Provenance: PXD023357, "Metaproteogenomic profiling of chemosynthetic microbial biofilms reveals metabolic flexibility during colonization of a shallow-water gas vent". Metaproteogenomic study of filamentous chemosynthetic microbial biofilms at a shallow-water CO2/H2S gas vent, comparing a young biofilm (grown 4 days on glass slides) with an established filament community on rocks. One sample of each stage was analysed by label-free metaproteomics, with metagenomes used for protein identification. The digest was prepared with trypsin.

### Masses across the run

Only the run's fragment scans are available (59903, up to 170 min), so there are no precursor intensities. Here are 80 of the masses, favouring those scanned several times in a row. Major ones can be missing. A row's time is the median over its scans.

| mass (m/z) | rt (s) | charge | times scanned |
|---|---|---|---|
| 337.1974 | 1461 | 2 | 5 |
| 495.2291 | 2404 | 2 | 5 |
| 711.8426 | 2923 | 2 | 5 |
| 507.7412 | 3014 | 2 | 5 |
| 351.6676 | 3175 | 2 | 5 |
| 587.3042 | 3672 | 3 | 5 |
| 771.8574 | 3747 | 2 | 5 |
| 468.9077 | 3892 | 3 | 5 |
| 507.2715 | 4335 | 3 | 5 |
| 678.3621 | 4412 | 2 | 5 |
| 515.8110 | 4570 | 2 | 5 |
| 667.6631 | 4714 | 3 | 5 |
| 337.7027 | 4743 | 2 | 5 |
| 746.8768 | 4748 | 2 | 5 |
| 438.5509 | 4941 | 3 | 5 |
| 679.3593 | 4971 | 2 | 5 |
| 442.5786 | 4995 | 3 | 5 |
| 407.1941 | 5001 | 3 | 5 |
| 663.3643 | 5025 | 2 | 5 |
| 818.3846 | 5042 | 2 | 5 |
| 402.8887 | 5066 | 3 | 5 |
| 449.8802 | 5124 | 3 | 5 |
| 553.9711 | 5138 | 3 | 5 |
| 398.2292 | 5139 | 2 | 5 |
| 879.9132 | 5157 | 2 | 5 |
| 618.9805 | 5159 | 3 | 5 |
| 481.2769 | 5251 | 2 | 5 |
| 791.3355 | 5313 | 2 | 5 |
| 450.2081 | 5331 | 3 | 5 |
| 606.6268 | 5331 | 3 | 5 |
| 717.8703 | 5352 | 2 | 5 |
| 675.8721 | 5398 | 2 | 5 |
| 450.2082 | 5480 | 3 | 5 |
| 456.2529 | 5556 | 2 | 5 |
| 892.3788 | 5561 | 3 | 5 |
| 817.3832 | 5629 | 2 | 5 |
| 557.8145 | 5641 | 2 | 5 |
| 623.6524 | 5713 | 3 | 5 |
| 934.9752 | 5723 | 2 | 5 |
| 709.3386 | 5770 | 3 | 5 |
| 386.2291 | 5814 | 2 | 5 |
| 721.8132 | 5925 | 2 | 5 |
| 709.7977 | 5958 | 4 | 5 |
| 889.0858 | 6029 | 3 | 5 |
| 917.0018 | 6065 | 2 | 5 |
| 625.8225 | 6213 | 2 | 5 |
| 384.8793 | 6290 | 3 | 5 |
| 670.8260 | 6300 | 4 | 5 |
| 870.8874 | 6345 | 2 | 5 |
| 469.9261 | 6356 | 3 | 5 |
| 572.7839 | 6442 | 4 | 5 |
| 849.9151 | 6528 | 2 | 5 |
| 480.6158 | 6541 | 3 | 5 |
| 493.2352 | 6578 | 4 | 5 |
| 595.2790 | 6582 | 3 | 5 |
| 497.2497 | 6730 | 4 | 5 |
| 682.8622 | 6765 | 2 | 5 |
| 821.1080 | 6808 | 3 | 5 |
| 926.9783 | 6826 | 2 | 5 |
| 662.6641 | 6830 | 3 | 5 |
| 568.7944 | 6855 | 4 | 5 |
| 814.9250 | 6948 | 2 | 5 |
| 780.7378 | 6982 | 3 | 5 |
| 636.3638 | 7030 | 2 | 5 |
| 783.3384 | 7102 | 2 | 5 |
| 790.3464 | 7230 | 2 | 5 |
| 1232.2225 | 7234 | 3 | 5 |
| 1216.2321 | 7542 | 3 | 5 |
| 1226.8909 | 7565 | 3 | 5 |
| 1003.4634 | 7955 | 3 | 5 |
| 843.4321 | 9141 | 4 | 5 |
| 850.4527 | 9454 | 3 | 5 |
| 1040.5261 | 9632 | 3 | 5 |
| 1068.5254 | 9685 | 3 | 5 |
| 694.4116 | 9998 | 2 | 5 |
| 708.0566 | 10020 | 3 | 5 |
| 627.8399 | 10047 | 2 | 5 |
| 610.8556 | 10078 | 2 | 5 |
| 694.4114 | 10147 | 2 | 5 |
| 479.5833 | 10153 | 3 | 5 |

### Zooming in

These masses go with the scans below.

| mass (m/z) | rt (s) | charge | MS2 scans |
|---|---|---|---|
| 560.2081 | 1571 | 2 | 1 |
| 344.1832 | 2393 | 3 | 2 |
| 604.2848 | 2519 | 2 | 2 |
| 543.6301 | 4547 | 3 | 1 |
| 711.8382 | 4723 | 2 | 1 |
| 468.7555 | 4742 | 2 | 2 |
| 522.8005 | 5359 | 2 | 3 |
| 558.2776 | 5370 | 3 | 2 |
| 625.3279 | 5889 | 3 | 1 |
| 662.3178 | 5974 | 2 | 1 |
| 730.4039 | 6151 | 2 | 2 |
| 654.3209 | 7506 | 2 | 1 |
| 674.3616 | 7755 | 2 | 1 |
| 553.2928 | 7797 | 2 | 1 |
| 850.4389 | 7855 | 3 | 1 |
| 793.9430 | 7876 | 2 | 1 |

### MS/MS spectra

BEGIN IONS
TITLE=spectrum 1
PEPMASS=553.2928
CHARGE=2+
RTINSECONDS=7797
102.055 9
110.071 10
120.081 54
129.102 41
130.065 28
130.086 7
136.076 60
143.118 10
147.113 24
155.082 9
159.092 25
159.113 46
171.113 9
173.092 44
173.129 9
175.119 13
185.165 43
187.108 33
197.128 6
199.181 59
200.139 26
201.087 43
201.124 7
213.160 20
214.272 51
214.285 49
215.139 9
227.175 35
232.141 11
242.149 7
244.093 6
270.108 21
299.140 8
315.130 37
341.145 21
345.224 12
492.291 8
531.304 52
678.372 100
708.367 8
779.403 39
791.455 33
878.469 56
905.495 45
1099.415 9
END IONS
Labelled peaks: 175.119 y1 +R, 232.141 y2 +G, 345.224 y3 +L, 531.304 y4 +W, 678.372 y5 +F, 791.455 y6 +L, 905.495 y7 +N, 201.087 b2 +AE, 315.130 b3 +N, 173.092 a2, 102.055 imm(E), 120.081 imm(F), 159.092 imm(W)
Proposed sequence: AENLFWLGR [0.99]

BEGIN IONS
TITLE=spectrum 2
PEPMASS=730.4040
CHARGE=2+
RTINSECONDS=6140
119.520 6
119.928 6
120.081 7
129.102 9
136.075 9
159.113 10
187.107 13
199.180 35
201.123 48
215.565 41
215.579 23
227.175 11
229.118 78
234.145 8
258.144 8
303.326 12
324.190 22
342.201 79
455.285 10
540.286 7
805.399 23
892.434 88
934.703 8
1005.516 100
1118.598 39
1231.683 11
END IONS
Labelled peaks: 1005.516 y8, 1118.598 y9 +L, 1231.683 y10 +L, 229.118 b2 +LD, 342.201 b3 +L, 455.285 b4 +L, 129.102 y1-H2O, 258.144 y2-H2O, 324.190 b3-H2O, 201.123 a2, 199.180 internal LL-CO, 227.175 internal LL, 120.081 imm(F)
Proposed sequence: LDLLN[Deamidated]EIPFKEK [0.35]

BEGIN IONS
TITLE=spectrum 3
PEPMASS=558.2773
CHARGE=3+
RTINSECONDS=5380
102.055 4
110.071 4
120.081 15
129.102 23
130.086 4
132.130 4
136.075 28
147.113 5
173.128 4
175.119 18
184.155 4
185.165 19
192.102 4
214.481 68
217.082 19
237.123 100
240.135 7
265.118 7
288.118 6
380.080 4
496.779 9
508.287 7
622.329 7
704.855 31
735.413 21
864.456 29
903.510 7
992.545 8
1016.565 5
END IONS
Labelled peaks: 175.119 y1 +R, 508.287 y4 +AYV, 622.329 y5 +N, 735.413 y6 +L, 864.456 y7 +E, 992.545 y8 +K, 496.779 y8++, 704.855 y12++, 265.118 b2 +TY, 237.123 a2, 217.082 internal SQ[Deamidated], 288.118 internal SQ[Deamidated]A, 102.055 imm(E), 136.075 imm(Y)
Proposed sequence: TYSQ[Deamidated]AEKELNAYVR [0.90]

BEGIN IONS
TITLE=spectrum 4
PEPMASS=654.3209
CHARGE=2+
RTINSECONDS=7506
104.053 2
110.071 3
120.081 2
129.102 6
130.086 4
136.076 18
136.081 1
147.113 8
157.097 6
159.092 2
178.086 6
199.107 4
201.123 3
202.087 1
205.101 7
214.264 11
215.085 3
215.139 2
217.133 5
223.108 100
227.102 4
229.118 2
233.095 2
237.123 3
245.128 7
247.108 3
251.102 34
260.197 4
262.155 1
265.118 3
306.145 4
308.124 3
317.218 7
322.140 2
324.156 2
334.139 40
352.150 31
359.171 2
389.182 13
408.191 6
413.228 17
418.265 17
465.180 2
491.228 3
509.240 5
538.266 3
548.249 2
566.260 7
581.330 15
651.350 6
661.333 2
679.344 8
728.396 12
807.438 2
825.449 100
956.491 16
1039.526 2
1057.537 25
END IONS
Labelled peaks: 147.113 y1 +K, 260.197 y2 +L, 317.218 y3 +G, 418.265 y4 +T, 581.330 y5 +Y, 728.396 y6 +F, 825.449 y7 +P, 413.228 y7++, 956.491 y8 +M, 1057.537 y9 +T, 251.102 b2 +SY, 352.150 b3 +T, 129.102 y1-H2O, 130.086 y1-NH3, 807.438 y7-H2O, 1039.526 y9-H2O, 334.139 b3-H2O, 465.180 b4-H2O, 223.108 a2, 324.156 a3, 205.101 internal TM-CO, 215.085 internal TM-H2O, 217.133 internal PF-CO, 233.095 internal TM, 237.123 internal YT-CO, 245.128 internal PF, 247.108 internal YT-H2O, 265.118 internal YT, 322.140 internal YTG, 408.191 internal PFY, 509.240 internal PFYT, 566.260 internal PFYTG, 679.344 internal PFYTGL, 104.053 imm(M), 120.081 imm(F), 136.076 imm(Y)
Proposed sequence: SYTMPFYTGLK [0.99]

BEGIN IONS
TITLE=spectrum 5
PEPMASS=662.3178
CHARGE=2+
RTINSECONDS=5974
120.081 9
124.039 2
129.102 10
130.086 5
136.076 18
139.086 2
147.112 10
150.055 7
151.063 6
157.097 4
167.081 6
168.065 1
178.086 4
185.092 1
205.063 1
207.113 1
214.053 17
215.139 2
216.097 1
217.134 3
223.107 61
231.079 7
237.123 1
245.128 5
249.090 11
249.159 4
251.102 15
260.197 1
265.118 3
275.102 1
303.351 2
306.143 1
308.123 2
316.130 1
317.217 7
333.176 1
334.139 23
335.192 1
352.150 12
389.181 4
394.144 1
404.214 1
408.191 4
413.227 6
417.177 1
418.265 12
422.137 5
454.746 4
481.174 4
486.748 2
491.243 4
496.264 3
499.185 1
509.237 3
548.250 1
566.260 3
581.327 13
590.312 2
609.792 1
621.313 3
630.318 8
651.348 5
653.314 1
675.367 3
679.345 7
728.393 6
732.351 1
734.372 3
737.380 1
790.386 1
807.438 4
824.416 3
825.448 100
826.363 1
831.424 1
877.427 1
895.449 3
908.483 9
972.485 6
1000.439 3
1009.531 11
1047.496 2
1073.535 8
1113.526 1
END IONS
Relative to scan 4, the neutral mass is about 15.99 Da heavier. Recurring here: scan 4's y1, y2, y3, y4, y5, y6, y7 and y7++. Shifted by that mass: that scan's y8 to 972.485, y9 to 1073.535.
Labelled peaks: 147.112 y1 +K, 260.197 y2 +L, 317.217 y3 +G, 418.265 y4 +T, 581.327 y5 +Y, 728.393 y6 +F, 825.448 y7 +P, 413.227 y7++, 972.485 y8 +M[Oxidation], 486.748 y8++, 1073.535 y9 +T, 251.102 b2 +SY, 352.150 b3 +T, 499.185 b4 +M[Oxidation], 129.102 y1-H2O, 130.086 y1-NH3, 807.438 y7-H2O, 908.483 y8-CH4SO, 454.746 y8-CH4SO++, 1009.531 y9-CH4SO, 609.792 y10-H2O++, 334.139 b3-H2O, 481.174 b4-H2O, 1000.439 b9-CH4SO, 1113.526 b10-CH4SO, 223.107 a2, 630.318 parent-CH4SO++, 653.314 parent-H2O++, 217.134 internal PF-CO, 231.079 internal TM[Oxidation]-H2O, 237.123 internal YT-CO, 245.128 internal PF, 249.090 internal TM[Oxidation], 265.118 internal YT, 408.191 internal PFY, 509.237 internal PFYT, 566.260 internal PFYTG, 679.345 internal PFYTGL, 120.081 imm(F), 136.076 imm(Y)
Proposed sequence: SYTM[Oxidation]PFYTGLK [0.99]

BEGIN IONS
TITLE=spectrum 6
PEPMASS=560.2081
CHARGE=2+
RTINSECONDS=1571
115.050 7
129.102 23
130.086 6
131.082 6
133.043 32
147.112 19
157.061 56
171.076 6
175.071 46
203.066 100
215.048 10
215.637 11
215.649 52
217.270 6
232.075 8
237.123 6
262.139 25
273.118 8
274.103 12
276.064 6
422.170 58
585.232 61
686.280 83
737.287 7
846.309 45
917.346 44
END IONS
Labelled peaks: 147.112 y1 +K, 262.139 y2 +D, 422.170 y3 +C[Carbamidomethyl], 585.232 y4 +Y, 686.280 y5 +T, 846.309 y6 +C[Carbamidomethyl], 917.346 y7 +A, 203.066 b2 +SD, 274.103 b3 +A, 129.102 y1-H2O, 130.086 y1-NH3, 175.071 a2, 232.075 internal AC[Carbamidomethyl], 276.064 internal C[Carbamidomethyl]D, 133.043 imm(C(cam))
Proposed sequence: SDAC[Carbamidomethyl]TYC[Carbamidomethyl]DK [0.99]

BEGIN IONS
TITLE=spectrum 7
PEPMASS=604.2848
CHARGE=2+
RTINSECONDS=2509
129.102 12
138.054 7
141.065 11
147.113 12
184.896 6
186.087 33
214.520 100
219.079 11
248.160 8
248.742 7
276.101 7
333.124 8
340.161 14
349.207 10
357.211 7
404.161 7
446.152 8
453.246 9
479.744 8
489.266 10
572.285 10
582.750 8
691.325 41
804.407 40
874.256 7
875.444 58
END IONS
Labelled peaks: 147.113 y1 +K, 489.266 y4 +DQV, 691.325 y6 +SD, 804.407 y7 +L, 186.087 b3 +GGA, 404.161 b5 +MS, 129.102 y1-H2O, 357.211 y3-NH3, 446.152 internal SDDQ
Proposed sequence: GGAMSLSDDQVK [0.90]

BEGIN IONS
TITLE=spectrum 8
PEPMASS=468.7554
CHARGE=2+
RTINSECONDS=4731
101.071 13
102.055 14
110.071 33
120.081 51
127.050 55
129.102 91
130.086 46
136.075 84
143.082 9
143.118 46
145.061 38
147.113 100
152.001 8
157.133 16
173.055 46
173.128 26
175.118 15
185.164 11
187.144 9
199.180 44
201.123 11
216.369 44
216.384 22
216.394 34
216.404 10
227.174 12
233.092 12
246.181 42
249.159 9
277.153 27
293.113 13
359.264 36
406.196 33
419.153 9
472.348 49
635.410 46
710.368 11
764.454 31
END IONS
Labelled peaks: 147.113 y1 +K, 246.181 y2 +V, 359.264 y3 +L, 472.348 y4 +L, 635.410 y5 +Y, 764.454 y6 +E, 173.055 b2 +GD, 129.102 y1-H2O, 130.086 y1-NH3, 145.061 a2, 199.180 internal LL-CO, 227.174 internal LL, 249.159 internal YL-CO, 277.153 internal YL, 293.113 internal EY, 406.196 internal EYL, 102.055 imm(E), 136.075 imm(Y)
Proposed sequence: GDEYLLVK [0.98]

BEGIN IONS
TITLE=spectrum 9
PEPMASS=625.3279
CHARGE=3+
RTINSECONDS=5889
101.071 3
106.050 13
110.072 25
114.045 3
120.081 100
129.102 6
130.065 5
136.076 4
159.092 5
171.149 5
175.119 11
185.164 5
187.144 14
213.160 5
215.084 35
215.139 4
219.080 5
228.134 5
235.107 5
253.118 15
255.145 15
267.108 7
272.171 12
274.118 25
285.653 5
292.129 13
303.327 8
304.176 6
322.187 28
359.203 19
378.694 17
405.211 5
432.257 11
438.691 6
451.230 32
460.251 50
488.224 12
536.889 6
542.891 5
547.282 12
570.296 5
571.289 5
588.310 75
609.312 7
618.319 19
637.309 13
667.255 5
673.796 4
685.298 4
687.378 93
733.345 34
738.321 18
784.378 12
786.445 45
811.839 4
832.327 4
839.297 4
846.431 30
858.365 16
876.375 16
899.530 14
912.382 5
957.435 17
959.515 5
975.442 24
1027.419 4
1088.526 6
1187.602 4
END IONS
Labelled peaks: 175.119 y1 +R, 272.171 y2 +P, 359.203 y3 +S, 460.251 y4 +T, 588.310 y5 +Q, 687.378 y6 +V, 786.445 y7 +V, 899.530 y8 +L, 215.139 b2 +TL, 876.375 b8, 975.442 b9 +V, 1088.526 b10 +L, 1187.602 b11 +V, 255.145 y2-NH3, 570.296 y5-H2O, 571.289 y5-NH3, 285.653 y5-H2O++, 858.365 b8-H2O, 957.435 b9-H2O, 187.144 a2, 185.164 internal VL-CO, 213.160 internal VL, 219.080 internal AM[Oxidation], 228.134 internal VQ, 101.071 imm(Q)
Proposed sequence: TLAM[Oxidation]QED[Methyl]GVLVVQTSPR [0.60]; else TLAM[Oxidation]QE[Methyl]DGVLVVQTSPR [0.25]
The peaks do not settle the modification site.

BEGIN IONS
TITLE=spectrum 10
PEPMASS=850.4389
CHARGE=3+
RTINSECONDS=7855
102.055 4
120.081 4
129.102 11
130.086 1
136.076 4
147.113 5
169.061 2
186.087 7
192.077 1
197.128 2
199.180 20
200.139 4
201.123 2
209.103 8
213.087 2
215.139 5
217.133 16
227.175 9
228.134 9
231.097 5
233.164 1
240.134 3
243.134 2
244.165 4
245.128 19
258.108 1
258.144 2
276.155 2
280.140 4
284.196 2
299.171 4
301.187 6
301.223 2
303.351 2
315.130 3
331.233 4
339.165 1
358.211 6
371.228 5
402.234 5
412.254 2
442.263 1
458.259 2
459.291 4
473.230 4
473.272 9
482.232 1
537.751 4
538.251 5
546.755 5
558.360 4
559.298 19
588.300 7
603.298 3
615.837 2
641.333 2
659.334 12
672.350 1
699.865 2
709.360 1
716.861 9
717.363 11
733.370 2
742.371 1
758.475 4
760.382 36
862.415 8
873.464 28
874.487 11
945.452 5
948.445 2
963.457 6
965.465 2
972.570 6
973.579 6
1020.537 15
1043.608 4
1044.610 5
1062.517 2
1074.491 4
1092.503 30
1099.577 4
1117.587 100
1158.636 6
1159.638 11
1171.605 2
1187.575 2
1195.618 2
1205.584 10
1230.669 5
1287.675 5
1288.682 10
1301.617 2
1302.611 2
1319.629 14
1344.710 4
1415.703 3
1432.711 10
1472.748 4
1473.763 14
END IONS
Labelled peaks: 147.113 y1 +K, 244.165 y2 +P, 301.187 y3 +G, 402.234 y4 +T, 473.272 y5 +A, 588.300 y6 +D, 659.334 y7 +A, 760.382 y8 +T, 873.464 y9 +I, 1020.537 y10 +F, 1117.587 y11 +P, 559.298 y11++, 1230.669 y12 +L, 615.837 y12++, 1344.710 y13 +N, 258.144 b2 +KE, 371.228 b3 +L, 458.259 b4 +S, 733.370 b7 +SST, 862.415 b8 +E, 963.457 b9 +T, 482.232 b9++, 1092.503 b10 +E, 546.755 b10++, 1205.584 b11 +I, 603.298 b11++, 1319.629 b12 +N, 1432.711 b13 +L, 716.861 b13++, 129.102 y1-H2O, 130.086 y1-NH3, 228.134 y5-H2O++, 742.371 y8-H2O, 1099.577 y11-H2O, 240.134 b2-H2O, 945.452 b9-H2O, 473.230 b9-H2O++, 1074.491 b10-H2O, 537.751 b10-H2O++, 1187.575 b11-H2O, 1301.617 b12-H2O, 1302.611 b12-NH3, 197.128 internal IT-H2O, 201.123 internal LS, 213.087 internal TE-H2O, 215.139 internal IT, 217.133 internal PF-CO, 231.097 internal TE, 243.134 internal EL, 245.128 internal PF, 258.108 internal ADA, 358.211 internal LPF, 102.055 imm(E), 120.081 imm(F), 538.251 b10-H2O++ iso1, 717.363 b13++ iso1
Proposed sequence: KELSSSTETEINLPFITADATGPK [0.99]
Likely interfering peptide: IIGQDEAVDTVVQAIK [z=2] - 227.175 b2, 284.196 b3, 331.233 y3, 412.254 b4, 459.291 y4, 558.360 y5, 758.475 y7, 972.570 y9, 1043.608 y10, 1287.675 y12, 1472.748 y14

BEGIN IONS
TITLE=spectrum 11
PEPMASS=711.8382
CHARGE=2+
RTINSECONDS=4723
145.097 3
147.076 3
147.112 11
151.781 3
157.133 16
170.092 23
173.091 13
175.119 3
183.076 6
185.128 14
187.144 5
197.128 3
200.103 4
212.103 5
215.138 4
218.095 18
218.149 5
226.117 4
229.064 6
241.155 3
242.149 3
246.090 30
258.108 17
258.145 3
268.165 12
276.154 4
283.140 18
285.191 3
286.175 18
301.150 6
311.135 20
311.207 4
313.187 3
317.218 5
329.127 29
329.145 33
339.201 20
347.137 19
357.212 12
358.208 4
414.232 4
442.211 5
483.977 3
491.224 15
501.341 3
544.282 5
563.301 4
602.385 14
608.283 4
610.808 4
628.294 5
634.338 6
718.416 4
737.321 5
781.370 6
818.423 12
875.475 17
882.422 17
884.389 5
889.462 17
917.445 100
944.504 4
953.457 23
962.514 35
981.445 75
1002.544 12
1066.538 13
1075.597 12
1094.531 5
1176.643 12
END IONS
Labelled peaks: 175.119 y1 +R, 608.283 y5, 737.321 y6 +E, 884.389 y7 +F, 981.445 y8 +P, 491.224 y8++, 1094.531 y9 +I, 258.108 b3 +EAG, 329.145 b4 +A, 544.282 y5-CH4SO, 917.445 y8-CH4SO, 183.076 b2-H2O, 311.135 b4-H2O, 173.091 a2, 301.150 a4, 200.103 internal AGA, 242.149 internal GAI, 313.187 internal AGAI, 339.201 internal GAIP
Proposed sequence: EAGAIPFETM[Oxidation]ANR [0.99]

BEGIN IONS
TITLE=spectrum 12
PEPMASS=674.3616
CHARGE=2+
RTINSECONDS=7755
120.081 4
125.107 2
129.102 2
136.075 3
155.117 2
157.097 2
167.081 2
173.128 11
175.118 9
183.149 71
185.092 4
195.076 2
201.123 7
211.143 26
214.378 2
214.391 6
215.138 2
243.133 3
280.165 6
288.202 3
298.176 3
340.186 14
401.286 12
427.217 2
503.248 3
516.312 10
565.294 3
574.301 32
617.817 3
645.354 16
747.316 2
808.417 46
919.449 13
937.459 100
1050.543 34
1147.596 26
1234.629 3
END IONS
Labelled peaks: 175.118 y1 +R, 288.202 y2 +L, 401.286 y3 +I, 516.312 y4 +D, 645.354 y5 +E, 808.417 y6 +Y, 937.459 y7 +E, 1050.543 y8 +I, 1147.596 y9 +P, 574.301 y9++, 1234.629 y10 +S, 617.817 y10++, 201.123 b2 +LS, 298.176 b3 +P, 919.449 y7-H2O, 565.294 y9-H2O++, 280.165 b3-H2O, 173.128 a2, 157.097 internal SP-CO, 167.081 internal SP-H2O, 183.149 internal PI-CO, 185.092 internal SP, 211.143 internal PI, 215.138 internal IE-CO, 243.133 internal IE, 340.186 internal PIE, 427.217 internal SPIE, 503.248 internal PIEY, 747.316 internal PIEYED, 136.075 imm(Y)
Proposed sequence: LSPIEYEDILR [0.99]

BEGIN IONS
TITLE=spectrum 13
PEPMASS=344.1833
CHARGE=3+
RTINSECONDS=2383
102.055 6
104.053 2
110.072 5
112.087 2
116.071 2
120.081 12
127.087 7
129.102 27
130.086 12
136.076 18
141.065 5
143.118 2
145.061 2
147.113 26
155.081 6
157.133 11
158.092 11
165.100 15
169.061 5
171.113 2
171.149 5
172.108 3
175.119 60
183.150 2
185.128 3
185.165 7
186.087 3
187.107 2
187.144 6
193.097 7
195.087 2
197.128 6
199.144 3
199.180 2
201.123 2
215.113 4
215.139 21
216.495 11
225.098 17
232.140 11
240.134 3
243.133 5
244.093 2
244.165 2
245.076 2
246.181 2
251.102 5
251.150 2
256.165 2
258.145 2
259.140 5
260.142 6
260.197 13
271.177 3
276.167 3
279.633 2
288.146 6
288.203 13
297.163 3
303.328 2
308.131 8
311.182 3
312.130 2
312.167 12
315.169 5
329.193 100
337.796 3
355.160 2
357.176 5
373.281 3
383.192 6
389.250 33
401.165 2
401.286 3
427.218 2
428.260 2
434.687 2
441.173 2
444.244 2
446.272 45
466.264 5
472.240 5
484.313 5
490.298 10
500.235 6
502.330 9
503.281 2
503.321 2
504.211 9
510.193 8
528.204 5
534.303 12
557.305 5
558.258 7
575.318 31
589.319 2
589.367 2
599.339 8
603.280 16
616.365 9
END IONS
Labelled peaks: 175.119 y1 +R, 288.203 y2 +I, 389.250 y3 +T, 502.330 y4 +I, 589.367 y5 +S, 225.098 b2 +SH, 312.130 b3 +S, 441.173 b4 +E, 528.204 b5 +S, 158.092 y1-NH3, 271.177 y2-NH3, 510.193 b5-H2O, 102.055 imm(E), 110.072 imm(H), 112.087 imm(R-NH3)
Proposed sequence: SHSESITIR picked at isotope +1 [0.98]
Likely interfering peptide: MKEDVVPGR [z=3] - 232.140 y2, 260.142 b2, 329.193 y3, 428.260 y4, 504.211 b4, 603.280 b5

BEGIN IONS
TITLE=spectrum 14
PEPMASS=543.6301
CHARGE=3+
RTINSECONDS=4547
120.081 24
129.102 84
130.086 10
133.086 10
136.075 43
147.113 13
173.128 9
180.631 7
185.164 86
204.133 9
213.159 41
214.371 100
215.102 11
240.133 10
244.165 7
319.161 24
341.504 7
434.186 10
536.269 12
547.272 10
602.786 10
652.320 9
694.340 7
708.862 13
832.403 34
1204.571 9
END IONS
Labelled peaks: 147.113 y1 +K, 319.161 y3 +GD, 547.272 y5 +VD[Methyl], 832.403 y8 +GEV, 1204.571 y11 +DEK, 602.786 y11++, 652.320 y12++ +V, 708.862 y13++ +I, 213.159 b2 +IV, 129.102 y1-H2O, 130.086 y1-NH3, 536.269 y10-H2O++, 185.164 a2, 215.102 internal VD
Proposed sequence: IVIVDEKGEVVD[Methyl]GDK [0.50]; else IVIVDEKGE[Methyl]VVDGDK [0.30]
The peaks do not settle the modification site.

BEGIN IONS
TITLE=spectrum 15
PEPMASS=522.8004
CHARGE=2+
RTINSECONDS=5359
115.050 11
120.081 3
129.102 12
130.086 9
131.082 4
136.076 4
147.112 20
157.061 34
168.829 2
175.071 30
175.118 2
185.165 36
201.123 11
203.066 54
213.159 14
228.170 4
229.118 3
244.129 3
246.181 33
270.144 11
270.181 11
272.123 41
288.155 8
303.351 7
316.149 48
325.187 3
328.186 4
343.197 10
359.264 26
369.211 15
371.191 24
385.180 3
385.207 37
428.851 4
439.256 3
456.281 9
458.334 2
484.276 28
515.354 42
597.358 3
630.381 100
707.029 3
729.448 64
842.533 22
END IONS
Labelled peaks: 147.112 y1 +K, 246.181 y2 +V, 359.264 y3 +I, 458.334 y4 +V, 515.354 y5 +G, 630.381 y6 +D, 729.448 y7 +V, 842.533 y8 +L, 203.066 b2 +SD, 316.149 b3 +L, 129.102 y1-H2O, 130.086 y1-NH3, 228.170 y2-H2O, 175.071 a2, 288.155 a3, 185.165 internal LV-CO, 201.123 internal DL-CO, 213.159 internal LV, 229.118 internal DL, 270.181 internal GVI, 272.123 internal VDG, 328.186 internal DLV, 371.191 internal VDGV, 385.207 internal LVDG
Proposed sequence: SDLVDGVIVK [0.99]

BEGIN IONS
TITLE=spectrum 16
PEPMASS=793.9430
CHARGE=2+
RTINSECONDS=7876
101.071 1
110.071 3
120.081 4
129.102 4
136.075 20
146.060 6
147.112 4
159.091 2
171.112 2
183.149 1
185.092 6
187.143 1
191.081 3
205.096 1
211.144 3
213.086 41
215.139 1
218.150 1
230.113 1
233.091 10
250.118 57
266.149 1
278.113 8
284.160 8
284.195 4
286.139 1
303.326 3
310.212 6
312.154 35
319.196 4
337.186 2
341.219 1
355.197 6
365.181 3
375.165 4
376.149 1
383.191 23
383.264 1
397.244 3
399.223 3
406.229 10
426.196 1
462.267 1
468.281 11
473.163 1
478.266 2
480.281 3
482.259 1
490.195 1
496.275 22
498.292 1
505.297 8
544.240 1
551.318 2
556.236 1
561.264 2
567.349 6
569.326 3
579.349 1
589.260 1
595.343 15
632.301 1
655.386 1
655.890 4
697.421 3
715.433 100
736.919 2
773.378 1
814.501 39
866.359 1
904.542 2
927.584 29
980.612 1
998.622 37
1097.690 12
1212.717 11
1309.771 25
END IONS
Labelled peaks: 147.112 y1 +K, 218.150 y2 +A, 319.196 y3 +T, 406.229 y4 +S, 505.297 y5 +V, 715.433 y7 +PI, 814.501 y8 +V, 927.584 y9 +L, 998.622 y10 +A, 1097.690 y11 +V, 1212.717 y12 +D, 1309.771 y13 +P, 655.386 y13++, 736.919 y14++ +Y, 278.113 b2 +NY, 375.165 b3 +P, 490.195 b4 +D, 589.260 b5 +V, 773.378 b7 +AL, 129.102 y1-H2O, 697.421 y7-H2O, 980.612 y10-H2O, 473.163 b4-NH3, 250.118 a2, 561.264 a5, 171.112 internal VA, 183.149 internal PI-CO, 185.092 internal PD-CO, 211.144 internal PI, 213.086 internal PD, 284.195 internal VAL, 286.139 internal DVA, 310.212 internal LVP, 312.154 internal PDV, 376.149 internal YPD, 383.191 internal PDVA, 383.264 internal VALV, 397.244 internal PIVS, 399.223 internal DVAL, 496.275 internal PDVAL, 498.292 internal PIVST, 569.326 internal PIVSTA, 595.343 internal PDVALV, 136.075 imm(Y)
Proposed sequence: NYPDVALVPIVSTAK [0.99]

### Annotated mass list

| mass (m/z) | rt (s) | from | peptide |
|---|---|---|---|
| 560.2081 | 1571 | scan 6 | SDAC[Carbamidomethyl]TYC[Carbamidomethyl]DK |
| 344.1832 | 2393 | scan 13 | SHSESITIR picked at isotope +1 |
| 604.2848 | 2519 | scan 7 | GGAMSLSDDQVK |
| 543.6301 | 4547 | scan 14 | IVIVDEKGEVVD[Methyl]GDK (uncertain) |
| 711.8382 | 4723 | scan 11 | EAGAIPFETM[Oxidation]ANR |
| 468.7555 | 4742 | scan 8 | GDEYLLVK |
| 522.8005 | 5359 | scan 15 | SDLVDGVIVK |
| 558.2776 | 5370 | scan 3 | TYSQ[Deamidated]AEKELNAYVR |
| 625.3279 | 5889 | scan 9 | TLAM[Oxidation]QED[Methyl]GVLVVQTSPR (site uncertain) |
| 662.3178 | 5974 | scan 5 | SYTM[Oxidation]PFYTGLK |
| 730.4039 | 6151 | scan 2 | LDLLN[Deamidated]EIPFKEK (only a guess) |
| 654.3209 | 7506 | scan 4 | SYTMPFYTGLK |
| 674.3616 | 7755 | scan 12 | LSPIEYEDILR |
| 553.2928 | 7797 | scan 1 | AENLFWLGR |
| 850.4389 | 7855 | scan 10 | KELSSSTETEINLPFITADATGPK |
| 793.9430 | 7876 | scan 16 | NYPDVALVPIVSTAK |